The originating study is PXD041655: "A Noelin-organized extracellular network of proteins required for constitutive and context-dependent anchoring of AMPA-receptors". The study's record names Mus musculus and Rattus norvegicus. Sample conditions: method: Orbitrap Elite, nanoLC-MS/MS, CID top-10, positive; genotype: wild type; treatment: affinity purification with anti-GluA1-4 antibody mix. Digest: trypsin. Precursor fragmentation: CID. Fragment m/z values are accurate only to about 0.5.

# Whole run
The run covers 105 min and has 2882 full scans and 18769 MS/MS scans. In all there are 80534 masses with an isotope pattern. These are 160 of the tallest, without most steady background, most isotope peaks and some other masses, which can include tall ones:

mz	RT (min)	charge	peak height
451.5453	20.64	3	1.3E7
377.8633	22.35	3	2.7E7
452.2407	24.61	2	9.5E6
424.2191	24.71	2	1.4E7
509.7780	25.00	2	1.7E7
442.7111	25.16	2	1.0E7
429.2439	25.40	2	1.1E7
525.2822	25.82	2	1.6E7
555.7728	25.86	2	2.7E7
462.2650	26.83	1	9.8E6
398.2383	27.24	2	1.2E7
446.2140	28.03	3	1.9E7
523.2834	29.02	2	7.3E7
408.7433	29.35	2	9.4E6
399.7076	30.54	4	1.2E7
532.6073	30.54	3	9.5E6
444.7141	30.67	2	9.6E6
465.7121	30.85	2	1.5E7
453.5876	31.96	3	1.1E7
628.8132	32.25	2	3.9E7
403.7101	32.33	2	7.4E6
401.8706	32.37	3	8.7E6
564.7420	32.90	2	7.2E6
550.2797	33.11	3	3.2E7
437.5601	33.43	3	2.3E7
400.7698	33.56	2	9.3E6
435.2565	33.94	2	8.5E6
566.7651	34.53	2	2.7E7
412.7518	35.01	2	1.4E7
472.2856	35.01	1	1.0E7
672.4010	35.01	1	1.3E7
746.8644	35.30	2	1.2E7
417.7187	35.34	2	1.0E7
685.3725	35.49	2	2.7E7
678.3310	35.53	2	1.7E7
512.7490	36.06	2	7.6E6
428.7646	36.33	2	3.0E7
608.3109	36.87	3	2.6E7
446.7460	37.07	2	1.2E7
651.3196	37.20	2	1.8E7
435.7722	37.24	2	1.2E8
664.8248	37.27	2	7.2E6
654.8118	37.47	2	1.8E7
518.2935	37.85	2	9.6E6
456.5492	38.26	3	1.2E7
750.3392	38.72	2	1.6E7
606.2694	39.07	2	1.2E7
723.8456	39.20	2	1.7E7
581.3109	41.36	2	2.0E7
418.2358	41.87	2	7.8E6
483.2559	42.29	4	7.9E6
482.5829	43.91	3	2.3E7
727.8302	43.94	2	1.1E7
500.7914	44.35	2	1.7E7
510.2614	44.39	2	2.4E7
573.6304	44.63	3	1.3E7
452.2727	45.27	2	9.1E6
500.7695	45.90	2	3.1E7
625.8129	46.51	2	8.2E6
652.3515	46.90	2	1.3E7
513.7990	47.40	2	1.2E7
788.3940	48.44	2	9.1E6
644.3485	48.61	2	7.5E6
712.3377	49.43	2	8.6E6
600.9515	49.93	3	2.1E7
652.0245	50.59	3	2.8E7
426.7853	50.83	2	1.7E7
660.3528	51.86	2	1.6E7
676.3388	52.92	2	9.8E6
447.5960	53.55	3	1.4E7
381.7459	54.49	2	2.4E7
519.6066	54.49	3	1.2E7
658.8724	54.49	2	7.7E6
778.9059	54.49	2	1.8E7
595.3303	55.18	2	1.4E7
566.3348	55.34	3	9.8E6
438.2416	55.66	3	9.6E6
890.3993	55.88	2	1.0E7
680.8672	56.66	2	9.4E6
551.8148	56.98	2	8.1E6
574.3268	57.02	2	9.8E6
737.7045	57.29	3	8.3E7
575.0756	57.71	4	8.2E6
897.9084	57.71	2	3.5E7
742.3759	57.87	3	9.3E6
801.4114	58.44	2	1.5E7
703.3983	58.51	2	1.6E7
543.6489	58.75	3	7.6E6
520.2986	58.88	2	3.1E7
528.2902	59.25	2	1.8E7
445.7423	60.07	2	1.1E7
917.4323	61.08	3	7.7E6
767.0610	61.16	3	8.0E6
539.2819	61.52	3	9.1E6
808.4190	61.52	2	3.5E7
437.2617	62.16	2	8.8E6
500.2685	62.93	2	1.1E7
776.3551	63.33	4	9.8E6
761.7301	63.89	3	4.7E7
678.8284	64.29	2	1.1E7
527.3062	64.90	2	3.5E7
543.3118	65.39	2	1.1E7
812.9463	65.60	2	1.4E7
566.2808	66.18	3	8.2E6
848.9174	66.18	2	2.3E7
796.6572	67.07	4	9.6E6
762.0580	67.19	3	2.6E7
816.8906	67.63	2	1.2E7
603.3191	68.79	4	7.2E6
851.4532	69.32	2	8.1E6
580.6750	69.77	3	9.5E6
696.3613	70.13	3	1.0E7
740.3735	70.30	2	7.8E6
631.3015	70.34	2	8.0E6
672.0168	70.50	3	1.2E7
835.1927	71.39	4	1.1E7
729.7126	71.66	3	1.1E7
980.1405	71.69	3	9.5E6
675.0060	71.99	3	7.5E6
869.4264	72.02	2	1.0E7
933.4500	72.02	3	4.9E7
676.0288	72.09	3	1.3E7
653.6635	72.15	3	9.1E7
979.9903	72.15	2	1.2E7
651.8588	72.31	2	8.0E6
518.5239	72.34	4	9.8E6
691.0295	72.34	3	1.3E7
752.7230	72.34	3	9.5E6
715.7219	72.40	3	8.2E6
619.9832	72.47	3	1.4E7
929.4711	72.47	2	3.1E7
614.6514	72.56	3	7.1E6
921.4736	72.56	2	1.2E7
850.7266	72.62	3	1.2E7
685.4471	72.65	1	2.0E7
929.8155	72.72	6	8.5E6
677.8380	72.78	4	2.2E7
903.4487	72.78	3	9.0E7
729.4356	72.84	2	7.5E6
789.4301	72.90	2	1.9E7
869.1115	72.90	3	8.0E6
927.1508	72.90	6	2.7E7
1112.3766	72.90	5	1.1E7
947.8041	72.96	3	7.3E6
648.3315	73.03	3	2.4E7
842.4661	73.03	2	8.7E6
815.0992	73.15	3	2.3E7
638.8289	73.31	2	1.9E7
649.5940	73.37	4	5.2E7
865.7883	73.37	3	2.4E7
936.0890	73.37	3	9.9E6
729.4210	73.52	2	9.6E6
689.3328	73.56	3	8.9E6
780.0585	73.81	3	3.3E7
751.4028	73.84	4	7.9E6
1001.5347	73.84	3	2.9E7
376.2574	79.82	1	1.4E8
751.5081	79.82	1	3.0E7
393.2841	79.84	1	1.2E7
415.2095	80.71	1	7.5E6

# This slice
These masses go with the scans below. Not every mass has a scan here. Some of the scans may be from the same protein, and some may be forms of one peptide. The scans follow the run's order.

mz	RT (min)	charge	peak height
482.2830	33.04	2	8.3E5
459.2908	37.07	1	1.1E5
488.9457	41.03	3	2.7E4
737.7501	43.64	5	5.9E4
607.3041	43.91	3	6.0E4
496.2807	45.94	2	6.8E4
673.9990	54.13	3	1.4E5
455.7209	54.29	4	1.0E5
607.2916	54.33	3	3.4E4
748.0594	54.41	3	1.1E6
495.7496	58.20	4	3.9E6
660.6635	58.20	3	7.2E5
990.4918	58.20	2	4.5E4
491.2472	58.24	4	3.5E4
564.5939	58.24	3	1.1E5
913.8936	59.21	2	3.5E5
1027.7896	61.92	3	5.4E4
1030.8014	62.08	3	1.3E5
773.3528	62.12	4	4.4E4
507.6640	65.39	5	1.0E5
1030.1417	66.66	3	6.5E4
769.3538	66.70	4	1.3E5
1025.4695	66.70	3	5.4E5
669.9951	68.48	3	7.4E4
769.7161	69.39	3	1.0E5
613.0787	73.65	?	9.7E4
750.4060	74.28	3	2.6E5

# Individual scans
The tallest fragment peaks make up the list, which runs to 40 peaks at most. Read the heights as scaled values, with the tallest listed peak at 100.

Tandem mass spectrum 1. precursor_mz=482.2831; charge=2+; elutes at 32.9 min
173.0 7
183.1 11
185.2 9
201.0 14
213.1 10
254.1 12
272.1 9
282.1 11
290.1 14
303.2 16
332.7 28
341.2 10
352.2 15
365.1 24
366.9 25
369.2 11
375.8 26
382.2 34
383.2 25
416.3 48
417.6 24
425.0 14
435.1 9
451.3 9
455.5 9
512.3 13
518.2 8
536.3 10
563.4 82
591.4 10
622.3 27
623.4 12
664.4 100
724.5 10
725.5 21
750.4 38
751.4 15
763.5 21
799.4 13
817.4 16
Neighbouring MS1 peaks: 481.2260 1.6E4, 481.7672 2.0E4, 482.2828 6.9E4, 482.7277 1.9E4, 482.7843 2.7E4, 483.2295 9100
Rank 1: EAVTFLRK, firm
Annotation:
173.0: a2
183.1: b2-H2O
201.0: b2
272.1: a3
282.1: b3-H2O
303.2: y2
332.7: y5 2+
382.2: y6 2+
416.3: y3
563.4: y4
664.4: y5
763.5: y6
799.4: b7-H2O
817.4: b7

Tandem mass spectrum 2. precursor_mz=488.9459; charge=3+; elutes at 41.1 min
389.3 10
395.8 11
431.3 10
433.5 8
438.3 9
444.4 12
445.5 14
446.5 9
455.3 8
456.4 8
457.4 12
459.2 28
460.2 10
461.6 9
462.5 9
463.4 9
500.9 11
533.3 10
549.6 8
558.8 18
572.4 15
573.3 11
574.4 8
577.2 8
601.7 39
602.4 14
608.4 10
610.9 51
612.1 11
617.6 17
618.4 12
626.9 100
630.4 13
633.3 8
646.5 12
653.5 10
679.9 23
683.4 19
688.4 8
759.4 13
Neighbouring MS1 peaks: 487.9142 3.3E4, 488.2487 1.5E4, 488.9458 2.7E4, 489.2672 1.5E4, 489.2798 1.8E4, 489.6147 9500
Rank 1: not identified

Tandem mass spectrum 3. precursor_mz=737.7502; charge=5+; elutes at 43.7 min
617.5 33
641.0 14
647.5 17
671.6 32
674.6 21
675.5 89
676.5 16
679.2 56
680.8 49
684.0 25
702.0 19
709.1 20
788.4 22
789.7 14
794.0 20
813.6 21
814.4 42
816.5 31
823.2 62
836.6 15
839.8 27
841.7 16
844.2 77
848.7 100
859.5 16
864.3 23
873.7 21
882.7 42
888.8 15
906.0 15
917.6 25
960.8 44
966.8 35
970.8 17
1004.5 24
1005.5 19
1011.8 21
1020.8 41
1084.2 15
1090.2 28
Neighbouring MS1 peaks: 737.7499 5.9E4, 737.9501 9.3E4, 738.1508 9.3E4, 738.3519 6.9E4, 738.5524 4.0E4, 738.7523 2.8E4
Rank 1: LYPQAQHSHYPHYSASATPNQSGGTSEIQELASK, good
Annotation:
675.5: y6
676.5: y6 iso1
680.8: b18 3+
788.4: y7
794.0: b21 3+
917.6: y8
966.8: b27 3+
1004.5: y9
1005.5: y9 iso1
1020.8: b18 2+

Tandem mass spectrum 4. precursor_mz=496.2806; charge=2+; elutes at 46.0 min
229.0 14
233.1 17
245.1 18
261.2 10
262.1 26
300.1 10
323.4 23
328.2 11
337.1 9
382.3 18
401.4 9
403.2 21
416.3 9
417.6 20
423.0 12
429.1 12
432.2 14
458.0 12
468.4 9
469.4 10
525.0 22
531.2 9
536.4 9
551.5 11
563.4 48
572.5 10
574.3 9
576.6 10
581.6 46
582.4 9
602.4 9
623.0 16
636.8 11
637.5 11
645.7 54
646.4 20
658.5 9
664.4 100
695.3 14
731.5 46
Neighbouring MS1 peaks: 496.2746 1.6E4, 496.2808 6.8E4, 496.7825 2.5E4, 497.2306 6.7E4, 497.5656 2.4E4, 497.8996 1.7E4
Relative to scan 1, the neutral mass is about 28.00 Da heavier. Shared peaks include scan 1's y3, y4, y5 and y6 2+. Shifted by that mass: scan 1's b2 to 229.0.
Rank 1: [Formyl]-EAVTFLRK, good
Annotation:
229.0: b2
300.1: a3
328.2: b3
382.3: y6 2+
416.3: y3
563.4: y4
664.4: y5

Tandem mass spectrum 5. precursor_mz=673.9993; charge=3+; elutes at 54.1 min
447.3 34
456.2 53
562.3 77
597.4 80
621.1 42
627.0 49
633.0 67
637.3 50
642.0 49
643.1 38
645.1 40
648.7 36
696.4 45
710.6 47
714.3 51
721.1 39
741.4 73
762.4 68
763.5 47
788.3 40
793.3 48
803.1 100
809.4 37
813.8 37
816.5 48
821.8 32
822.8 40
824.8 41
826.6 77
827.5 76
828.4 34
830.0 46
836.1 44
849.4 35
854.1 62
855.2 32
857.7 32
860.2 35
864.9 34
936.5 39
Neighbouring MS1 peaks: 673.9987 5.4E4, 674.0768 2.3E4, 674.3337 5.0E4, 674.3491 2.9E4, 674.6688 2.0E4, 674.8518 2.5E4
Rank 1: ELETQLLEQC[Propionamide]TVDTGAAK, tentative
Annotation:
447.3: y5
562.3: y6
597.4: y11 2+
710.6: y13 2+
714.3: b6
762.4: y8
936.5: y9

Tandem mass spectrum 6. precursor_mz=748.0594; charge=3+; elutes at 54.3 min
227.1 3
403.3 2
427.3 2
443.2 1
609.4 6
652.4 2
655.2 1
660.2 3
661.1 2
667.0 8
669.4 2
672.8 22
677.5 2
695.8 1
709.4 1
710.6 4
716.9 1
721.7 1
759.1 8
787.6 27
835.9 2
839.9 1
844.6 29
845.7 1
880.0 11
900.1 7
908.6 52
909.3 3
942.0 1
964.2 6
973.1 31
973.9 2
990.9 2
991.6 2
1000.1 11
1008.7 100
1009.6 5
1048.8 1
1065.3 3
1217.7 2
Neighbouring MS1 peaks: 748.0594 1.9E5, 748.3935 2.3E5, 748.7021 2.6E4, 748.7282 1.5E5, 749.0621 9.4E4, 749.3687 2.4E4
Rank 1: IIAEGANGPTTPEADKIFLER, firm
Annotation:
227.1: b2
427.3: b4
609.4: y10 2+
660.2: y11 2+
667.0: y19-H2O 3+ or y19-NH3 3+
669.4: b7
672.8: y19 3+
759.1: y13 2+
787.6: y14 2+ or y6-H2O
844.6: y15 2+
880.0: y16 2+
908.6: y17 2+
973.1: y18 2+
991.6: y8
1008.7: y19 2+
1065.3: y20 2+
1217.7: y10

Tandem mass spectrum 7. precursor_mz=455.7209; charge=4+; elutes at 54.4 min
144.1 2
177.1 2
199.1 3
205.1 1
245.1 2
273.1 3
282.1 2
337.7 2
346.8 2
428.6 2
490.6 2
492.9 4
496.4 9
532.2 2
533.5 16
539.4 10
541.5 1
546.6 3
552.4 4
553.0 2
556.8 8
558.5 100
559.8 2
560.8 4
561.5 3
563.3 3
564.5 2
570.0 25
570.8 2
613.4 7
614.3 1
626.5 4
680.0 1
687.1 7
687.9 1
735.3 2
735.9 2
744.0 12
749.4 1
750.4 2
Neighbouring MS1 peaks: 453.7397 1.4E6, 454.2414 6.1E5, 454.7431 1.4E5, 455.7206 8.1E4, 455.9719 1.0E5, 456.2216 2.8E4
Rank 1: FGENFIKYEEEMRK, firm
Annotation:
282.1: y4 2+
346.8: y5 2+
492.9: y7 2+
496.4: y11 3+
533.5: y12-H2O 3+
539.4: y12 3+
556.8: y8 2+
558.5: y13 3+
563.3: y4
613.4: y9 2+
687.1: y10 2+
744.0: y11 2+

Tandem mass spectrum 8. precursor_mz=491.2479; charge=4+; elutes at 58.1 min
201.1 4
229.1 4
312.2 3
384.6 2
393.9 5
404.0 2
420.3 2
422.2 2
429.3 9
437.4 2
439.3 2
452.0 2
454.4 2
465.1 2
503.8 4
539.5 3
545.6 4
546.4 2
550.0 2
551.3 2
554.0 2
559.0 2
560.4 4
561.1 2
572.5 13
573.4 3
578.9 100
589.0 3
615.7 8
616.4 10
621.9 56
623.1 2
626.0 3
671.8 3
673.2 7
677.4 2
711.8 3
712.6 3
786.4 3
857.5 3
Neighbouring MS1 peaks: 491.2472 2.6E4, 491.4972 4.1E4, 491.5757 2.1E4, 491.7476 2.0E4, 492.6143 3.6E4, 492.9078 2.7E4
Rank 1: VEVRPMMYVALTYD[Dehydrated]HR, fair; or VEVRPMMYVALT[Dehydrated]YDHR, speculative
Same sequence; the site is what is uncertain.
Annotation under the best match:
201.1: a2
229.1: b2
312.2: y2
393.9: y6 2+
429.3: y7 2+
503.8: b8 2+
560.4: y9 2+
572.5: y4 or y14-H2O 3+
578.9: y14 3+
589.0: b10 2+
621.9: y15 3+
626.0: y10 2+
786.4: y6
857.5: y7

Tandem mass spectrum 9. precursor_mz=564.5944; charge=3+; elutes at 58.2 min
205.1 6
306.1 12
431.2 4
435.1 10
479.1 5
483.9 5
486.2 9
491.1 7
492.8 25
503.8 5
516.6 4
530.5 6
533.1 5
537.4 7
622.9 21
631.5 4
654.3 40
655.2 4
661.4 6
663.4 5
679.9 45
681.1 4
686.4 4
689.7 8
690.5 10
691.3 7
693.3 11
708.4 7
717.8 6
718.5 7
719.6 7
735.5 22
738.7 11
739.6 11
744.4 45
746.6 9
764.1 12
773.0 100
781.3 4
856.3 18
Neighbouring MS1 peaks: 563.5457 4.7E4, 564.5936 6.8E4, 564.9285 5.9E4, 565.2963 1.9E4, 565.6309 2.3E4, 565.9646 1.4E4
Against scan 7, this peptide measures about 128.09 Da lighter. Shifted by that mass, divided by the ion's charge: that scan's y4 to 435.1 (y3 here), y8 2+ to 492.8 (y7 2+ here), y10 2+ to 622.9 (y9 2+ here), y11 2+ to 679.9 (y10 2+ here).
Rank 1: FGENFIKYEEEMR, firm
Annotation:
205.1: b2
306.1: y2 or a3
431.2: b4-NH3
435.1: y3
492.8: y7 2+
622.9: y9 2+
679.9: y10 2+
693.3: y5
708.4: b6
735.5: y11-H2O 2+
744.4: y11 2+
773.0: y12 2+
856.3: y6

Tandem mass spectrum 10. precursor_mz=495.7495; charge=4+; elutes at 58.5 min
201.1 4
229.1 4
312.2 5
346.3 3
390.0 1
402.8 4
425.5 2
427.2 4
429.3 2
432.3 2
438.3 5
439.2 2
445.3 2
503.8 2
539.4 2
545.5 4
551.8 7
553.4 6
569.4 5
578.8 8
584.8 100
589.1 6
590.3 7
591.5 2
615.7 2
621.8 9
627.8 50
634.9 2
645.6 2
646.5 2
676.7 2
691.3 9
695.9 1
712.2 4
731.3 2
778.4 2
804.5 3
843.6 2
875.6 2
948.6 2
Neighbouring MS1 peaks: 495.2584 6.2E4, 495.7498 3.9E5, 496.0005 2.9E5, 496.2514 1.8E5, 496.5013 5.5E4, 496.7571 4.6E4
Rank 1: VEVRPMMYVALTYDHR, firm
Annotation:
201.1: a2
229.1: b2
312.2: y2
346.3: y5 2+
402.8: y6 2+
427.2: y3
438.3: y7 2+
569.4: y9 2+
578.8: y14-H2O 3+
584.8: y14 3+
589.1: b10 2+
590.3: y4
591.5: y4 iso1
621.8: y15-H2O 3+
627.8: y15 3+
691.3: y5
712.2: b6
804.5: y6

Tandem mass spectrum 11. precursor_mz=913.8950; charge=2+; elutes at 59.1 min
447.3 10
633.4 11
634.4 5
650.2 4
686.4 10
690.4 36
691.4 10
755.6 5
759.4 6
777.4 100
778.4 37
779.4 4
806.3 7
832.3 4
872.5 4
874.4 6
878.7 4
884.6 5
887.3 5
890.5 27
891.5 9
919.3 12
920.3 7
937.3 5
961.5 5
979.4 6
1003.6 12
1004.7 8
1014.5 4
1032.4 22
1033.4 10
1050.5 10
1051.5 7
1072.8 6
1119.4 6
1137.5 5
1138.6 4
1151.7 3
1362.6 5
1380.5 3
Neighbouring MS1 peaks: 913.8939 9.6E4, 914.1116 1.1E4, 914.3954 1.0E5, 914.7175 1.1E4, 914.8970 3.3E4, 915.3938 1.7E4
Rank 1: no confident match

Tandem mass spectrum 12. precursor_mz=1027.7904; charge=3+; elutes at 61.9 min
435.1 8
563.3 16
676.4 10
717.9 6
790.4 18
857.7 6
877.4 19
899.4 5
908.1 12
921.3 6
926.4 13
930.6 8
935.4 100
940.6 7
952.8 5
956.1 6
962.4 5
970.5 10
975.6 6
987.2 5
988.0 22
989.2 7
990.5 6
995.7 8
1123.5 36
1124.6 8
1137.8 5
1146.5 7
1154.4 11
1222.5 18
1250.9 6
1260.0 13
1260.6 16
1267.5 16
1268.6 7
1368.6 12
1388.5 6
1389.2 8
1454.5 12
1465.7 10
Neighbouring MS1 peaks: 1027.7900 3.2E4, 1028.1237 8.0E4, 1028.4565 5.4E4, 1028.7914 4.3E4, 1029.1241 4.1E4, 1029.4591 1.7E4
Rank 1: LKEAQNTC[Trioxidation]AM[Oxidation]LTTFNEVDMSNIQEMR, fair
Annotation:
435.1: y3
563.3: y4
676.4: y5
790.4: y6
877.4: y7
908.1: y15 2+
921.3: b16-H2O 2+
930.6: b16 2+
1123.5: y9
1124.6: y9 iso1
1146.5: b20 2+
1154.4: b10
1222.5: y10
1260.0: b22 2+
1267.5: b11
1268.6: b11 iso1
1368.6: b12
1388.5: b24 2+
1454.5: b25 2+
1465.7: y12

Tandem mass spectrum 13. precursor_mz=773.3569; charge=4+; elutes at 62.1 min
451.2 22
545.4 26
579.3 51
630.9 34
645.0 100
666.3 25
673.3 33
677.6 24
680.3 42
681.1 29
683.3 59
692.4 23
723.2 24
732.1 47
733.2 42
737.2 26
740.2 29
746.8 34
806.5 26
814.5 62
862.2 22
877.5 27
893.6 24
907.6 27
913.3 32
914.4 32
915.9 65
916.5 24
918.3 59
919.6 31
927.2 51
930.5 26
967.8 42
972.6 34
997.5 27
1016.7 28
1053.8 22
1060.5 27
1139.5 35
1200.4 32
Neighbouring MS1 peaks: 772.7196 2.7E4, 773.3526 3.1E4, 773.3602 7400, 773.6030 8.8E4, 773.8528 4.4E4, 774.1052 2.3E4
Rank 1: LKEAQNTC[Carbamidomethyl]AMLTTFNEVDMSNIQEM[Oxidation]R, good
Annotation:
451.2: y3
579.3: y4
630.9: b11 2+
666.3: b6-H2O
692.4: y5
723.2: b13-H2O 2+
732.1: b13 2+
806.5: y6
893.6: y7
915.9: y15 2+
927.2: b16 2+
972.6: y16 2+
1016.7: b9
1139.5: y9
1200.4: b21 2+

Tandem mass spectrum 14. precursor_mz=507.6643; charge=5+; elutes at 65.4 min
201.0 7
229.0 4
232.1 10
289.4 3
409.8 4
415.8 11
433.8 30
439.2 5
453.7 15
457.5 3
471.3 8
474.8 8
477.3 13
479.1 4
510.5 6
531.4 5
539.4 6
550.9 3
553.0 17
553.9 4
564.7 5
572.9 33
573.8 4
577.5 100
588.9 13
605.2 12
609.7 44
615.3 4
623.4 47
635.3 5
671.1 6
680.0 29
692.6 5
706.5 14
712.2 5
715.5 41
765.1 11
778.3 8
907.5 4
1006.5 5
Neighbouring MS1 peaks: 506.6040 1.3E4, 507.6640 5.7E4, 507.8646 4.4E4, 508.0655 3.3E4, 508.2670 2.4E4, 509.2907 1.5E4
Against scan 10, the neutral mass is about 554.32 Da heavier. Recurring here: that scan's b2, b6 and b10 2+. Moved by the same mass, divided by the ion's charge: that scan's y5 2+ to 623.4 (y10 2+ here), y6 2+ to 680.0 (y11 2+ here), y7 2+ to 715.5 (y12 2+ here).
Rank 1: VEVRPMMYVALTYDHRLIDGR, firm
Annotation:
201.0: a2
229.0: b2
232.1: y2
415.8: y10 3+
433.8: y7 2+
453.7: y11 3+
477.3: y12 3+
572.9: y9 2+
588.9: b10 2+
623.4: y10 2+
680.0: y11 2+
706.5: y12-H2O 2+
712.2: b6
715.5: y12 2+
765.1: y13 2+
1006.5: b8

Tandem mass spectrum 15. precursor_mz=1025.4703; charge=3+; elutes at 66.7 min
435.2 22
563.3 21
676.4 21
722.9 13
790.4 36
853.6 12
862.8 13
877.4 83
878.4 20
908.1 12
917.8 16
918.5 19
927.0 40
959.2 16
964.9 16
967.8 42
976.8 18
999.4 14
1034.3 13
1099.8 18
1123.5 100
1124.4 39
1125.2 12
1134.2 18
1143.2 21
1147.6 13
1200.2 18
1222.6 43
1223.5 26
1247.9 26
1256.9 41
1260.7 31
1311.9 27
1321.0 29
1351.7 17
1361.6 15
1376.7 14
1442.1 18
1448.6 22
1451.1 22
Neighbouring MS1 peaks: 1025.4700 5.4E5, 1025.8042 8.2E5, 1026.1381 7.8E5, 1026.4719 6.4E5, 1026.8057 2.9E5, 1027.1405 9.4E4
Against scan 13, this peptide measures about 16.01 Da lighter. Recurring here: that scan's b16 2+ and b21 2+. Moved by the same mass: that scan's y3 to 435.2, y4 to 563.3, y5 to 676.4, y6 to 790.4, y7 to 877.4.
Rank 1: LKEAQNTC[Carbamidomethyl]AMLTTFNEVDMSNIQEMR, firm
Annotation:
435.2: y3
563.3: y4
676.4: y5
722.9: b13-H2O 2+
790.4: y6
853.6: b15-H2O 2+
862.8: b15 2+
877.4: y7
878.4: y7 iso1
908.1: y15 2+
927.0: b16 2+
964.9: y16 2+
976.8: b17 2+
999.4: b9-NH3
1034.3: b18 2+
1099.8: b19 2+
1123.5: y9
1124.4: y9 iso1
1134.2: b20-H2O 2+
1143.2: b20 2+
1147.6: b10
1200.2: b21 2+
1222.6: y10
1223.5: y10 iso1
1256.9: b22 2+
1260.7: b11
1321.0: b23 2+
1351.7: y11
1361.6: b12
1448.6: y12-NH3
1451.1: b25 2+

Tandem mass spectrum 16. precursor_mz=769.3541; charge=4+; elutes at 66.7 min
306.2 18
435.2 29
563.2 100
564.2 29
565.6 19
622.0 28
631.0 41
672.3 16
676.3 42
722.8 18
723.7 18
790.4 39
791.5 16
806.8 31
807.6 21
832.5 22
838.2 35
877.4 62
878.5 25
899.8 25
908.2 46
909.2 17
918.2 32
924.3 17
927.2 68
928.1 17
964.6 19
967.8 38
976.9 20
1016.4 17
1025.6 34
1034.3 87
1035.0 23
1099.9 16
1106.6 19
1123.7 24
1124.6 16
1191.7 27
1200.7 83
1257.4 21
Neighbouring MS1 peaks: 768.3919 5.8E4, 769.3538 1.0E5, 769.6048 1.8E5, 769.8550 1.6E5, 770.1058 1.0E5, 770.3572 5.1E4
Same neutral mass as scan 15, at another charge and at about the same time. The peaks in common include that scan's y3, y4, y5, y6, y7, y9, y15 2+ and y16 2+.
Rank 1: LKEAQNTC[Carbamidomethyl]AMLTTFNEVDMSNIQEMR, firm
Annotation:
306.2: y2
435.2: y3
563.2: y4
564.2: y4 iso1
631.0: b11 2+
676.3: y5
722.8: b13-H2O 2+
790.4: y6
791.5: y6 iso1
806.8: y13 2+
877.4: y7
878.5: y7 iso1
908.2: y15 2+
927.2: b16 2+
964.6: y16 2+
976.9: b17 2+
1016.4: b9
1034.3: b18 2+
1099.9: b19 2+
1123.7: y9
1124.6: y9 iso1

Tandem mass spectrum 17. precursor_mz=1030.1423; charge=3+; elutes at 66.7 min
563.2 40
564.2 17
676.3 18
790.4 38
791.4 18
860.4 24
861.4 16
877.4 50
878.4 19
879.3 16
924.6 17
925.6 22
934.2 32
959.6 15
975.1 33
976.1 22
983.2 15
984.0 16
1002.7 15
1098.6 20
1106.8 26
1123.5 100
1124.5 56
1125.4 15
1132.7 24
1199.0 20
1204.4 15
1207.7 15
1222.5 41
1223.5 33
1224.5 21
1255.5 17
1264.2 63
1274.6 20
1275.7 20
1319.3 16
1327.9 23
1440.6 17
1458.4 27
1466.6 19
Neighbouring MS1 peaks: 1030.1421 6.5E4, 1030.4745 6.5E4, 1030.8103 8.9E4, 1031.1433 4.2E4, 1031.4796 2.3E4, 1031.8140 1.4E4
Rank 1: LKEAQNTC[Propionamide]AMLTTFNEVDMSNIQEMR, speculative
Annotation:
563.2: y4
564.2: y4 iso1
676.3: y5
790.4: y6
791.4: y6 iso1
860.4: y7-NH3 or b15-H2O 2+
877.4: y7
878.4: y7 iso1
934.2: b16 2+
1106.8: b19 2+
1123.5: y9
1124.5: y9 iso1
1222.5: y10
1223.5: y10 iso1
1274.6: b11
1275.7: b11 iso1
1327.9: b23 2+

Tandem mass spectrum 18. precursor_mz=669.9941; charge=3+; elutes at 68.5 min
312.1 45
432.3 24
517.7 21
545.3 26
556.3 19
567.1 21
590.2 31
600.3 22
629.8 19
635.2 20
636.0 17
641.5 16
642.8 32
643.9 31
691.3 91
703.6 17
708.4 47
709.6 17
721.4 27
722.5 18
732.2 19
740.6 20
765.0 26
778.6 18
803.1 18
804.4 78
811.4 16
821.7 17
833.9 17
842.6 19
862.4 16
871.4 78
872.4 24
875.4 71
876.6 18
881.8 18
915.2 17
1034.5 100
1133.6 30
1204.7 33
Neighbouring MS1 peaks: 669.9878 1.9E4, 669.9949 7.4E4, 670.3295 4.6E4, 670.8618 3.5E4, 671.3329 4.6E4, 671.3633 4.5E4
Against scan 10, this peptide measures about 27.99 Da heavier. The peaks in common include scan 10's y2, y4, y5 and y6.
Rank 1: [Formyl]-VEVRPMMYVALTYDHR, good
Annotation:
312.1: y2
517.7: b8 2+
567.1: b9 2+
590.2: y4
635.2: y10 2+
691.3: y5
804.4: y6
871.4: b7
872.4: b7 iso1
875.4: y7
1034.5: b8
1133.6: b9
1204.7: b10

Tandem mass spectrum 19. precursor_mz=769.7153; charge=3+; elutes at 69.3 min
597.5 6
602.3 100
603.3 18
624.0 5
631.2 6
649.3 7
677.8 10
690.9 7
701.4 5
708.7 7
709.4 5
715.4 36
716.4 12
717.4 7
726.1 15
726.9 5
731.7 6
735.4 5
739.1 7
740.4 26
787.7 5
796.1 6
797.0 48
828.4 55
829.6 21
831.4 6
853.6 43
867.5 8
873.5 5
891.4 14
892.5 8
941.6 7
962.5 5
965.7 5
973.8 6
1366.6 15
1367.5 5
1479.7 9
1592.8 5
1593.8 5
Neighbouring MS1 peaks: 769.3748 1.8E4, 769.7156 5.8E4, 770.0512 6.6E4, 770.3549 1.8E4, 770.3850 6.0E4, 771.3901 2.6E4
Rank 1: VYEGSILEADC[Propionamide]DILIPAASEK, tentative
Annotation:
602.3: y6
603.3: y6 iso1
631.2: b6-H2O
649.3: b6
715.4: y7
716.4: y7 iso1
740.4: b13 2+
797.0: b14 2+
828.4: y8
829.6: y8 iso1
853.6: b15 2+
891.4: b8
892.5: b8 iso1
941.6: y9
962.5: b9
1366.6: b12
1367.5: b12 iso1
1479.7: b13
1592.8: b14
1593.8: b14 iso1

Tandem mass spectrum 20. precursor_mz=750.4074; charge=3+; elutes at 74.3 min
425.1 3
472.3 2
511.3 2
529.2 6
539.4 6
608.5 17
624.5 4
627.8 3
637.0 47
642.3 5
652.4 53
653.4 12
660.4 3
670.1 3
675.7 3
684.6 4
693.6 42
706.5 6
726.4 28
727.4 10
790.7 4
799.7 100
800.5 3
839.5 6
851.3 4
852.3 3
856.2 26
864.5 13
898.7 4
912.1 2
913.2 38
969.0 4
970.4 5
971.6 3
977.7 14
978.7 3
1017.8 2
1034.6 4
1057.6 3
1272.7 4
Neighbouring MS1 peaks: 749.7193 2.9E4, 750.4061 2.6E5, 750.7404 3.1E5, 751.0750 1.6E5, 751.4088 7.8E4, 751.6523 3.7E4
Rank 1: [Gln->pyro-Glu]-QLAENLVIIGGTSMLPGFLHR, firm
Annotation:
511.3: a5
608.5: y11 2+
627.8: y12-H2O 2+
637.0: y12 2+
652.4: b6
653.4: b6 iso1
693.6: y13 2+
726.4: y6
727.4: y6 iso1
799.7: y15 2+
839.5: y7
856.2: y16 2+
864.5: b8
913.2: y17 2+ or b18 2+
970.4: y8
971.6: y8 iso1
977.7: y18 2+ or b9
1034.6: b10
1057.6: y9
1272.7: y12

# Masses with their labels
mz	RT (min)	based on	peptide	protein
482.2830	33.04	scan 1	EAVTFLRK	Dlst
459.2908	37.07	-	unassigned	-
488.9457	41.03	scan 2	unassigned	-
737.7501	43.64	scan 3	LYPQAQHSHYPHYSASATPNQSGGTSEIQELASK	Purg
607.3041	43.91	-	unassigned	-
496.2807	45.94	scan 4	[Formyl]-EAVTFLRK	Dlst
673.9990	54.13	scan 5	ELETQLLEQC[Propionamide]TVDTGAAK (only a guess)	Actr10, if the peptide is right
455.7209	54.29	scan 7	FGENFIKYEEEMRK	Purg
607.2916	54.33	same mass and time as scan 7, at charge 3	FGENFIKYEEEMRK	Purg
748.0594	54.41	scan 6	IIAEGANGPTTPEADKIFLER	Glud1
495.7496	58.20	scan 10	VEVRPMMYVALTYDHR	Dlst
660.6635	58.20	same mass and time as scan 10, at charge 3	VEVRPMMYVALTYDHR	Dlst
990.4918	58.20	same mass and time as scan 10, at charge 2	VEVRPMMYVALTYDHR	Dlst
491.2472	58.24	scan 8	VEVRPMMYVALTYD[Dehydrated]HR (site uncertain)	Dlst
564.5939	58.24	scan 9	FGENFIKYEEEMR	Purg
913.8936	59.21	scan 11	unassigned	-
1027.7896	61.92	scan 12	LKEAQNTC[Trioxidation]AM[Oxidation]LTTFNEVDMSNIQEMR (uncertain)	Dlst, if the peptide is right
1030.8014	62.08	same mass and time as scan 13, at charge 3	LKEAQNTC[Carbamidomethyl]AMLTTFNEVDMSNIQEM[Oxidation]R	Dlst
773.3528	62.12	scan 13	LKEAQNTC[Carbamidomethyl]AMLTTFNEVDMSNIQEM[Oxidation]R	Dlst
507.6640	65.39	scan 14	VEVRPMMYVALTYDHRLIDGR	Dlst
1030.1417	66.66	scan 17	LKEAQNTC[Propionamide]AMLTTFNEVDMSNIQEMR (only a guess)	Dlst, if the peptide is right
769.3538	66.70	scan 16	LKEAQNTC[Carbamidomethyl]AMLTTFNEVDMSNIQEMR	Dlst
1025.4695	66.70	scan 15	LKEAQNTC[Carbamidomethyl]AMLTTFNEVDMSNIQEMR	Dlst
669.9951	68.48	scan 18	[Formyl]-VEVRPMMYVALTYDHR	Dlst
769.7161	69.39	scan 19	VYEGSILEADC[Propionamide]DILIPAASEK (only a guess)	Glud1, if the peptide is right
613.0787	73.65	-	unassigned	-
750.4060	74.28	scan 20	[Gln->pyro-Glu]-QLAENLVIIGGTSMLPGFLHR	Actr10

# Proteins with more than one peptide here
- Scans 1, 4, 8, 10, 13, 14, 15, 16 and 18: 4 peptides of Dihydrolipoyllysine-residue succinyltransferase component of 2-oxoglutarate dehydrogenase complex, mitochondrial (Dlst, Q9D2G2). These scans cover residues 239-264 and 411-439 of its 454 residues. Scans 12 and 17 may belong here too.
- Scans 3, 7 and 9: 3 peptides of Purine-rich element-binding protein gamma (Purg, Q8R4E6). These scans cover residues 33-66 and 313-326 of its 350 residues.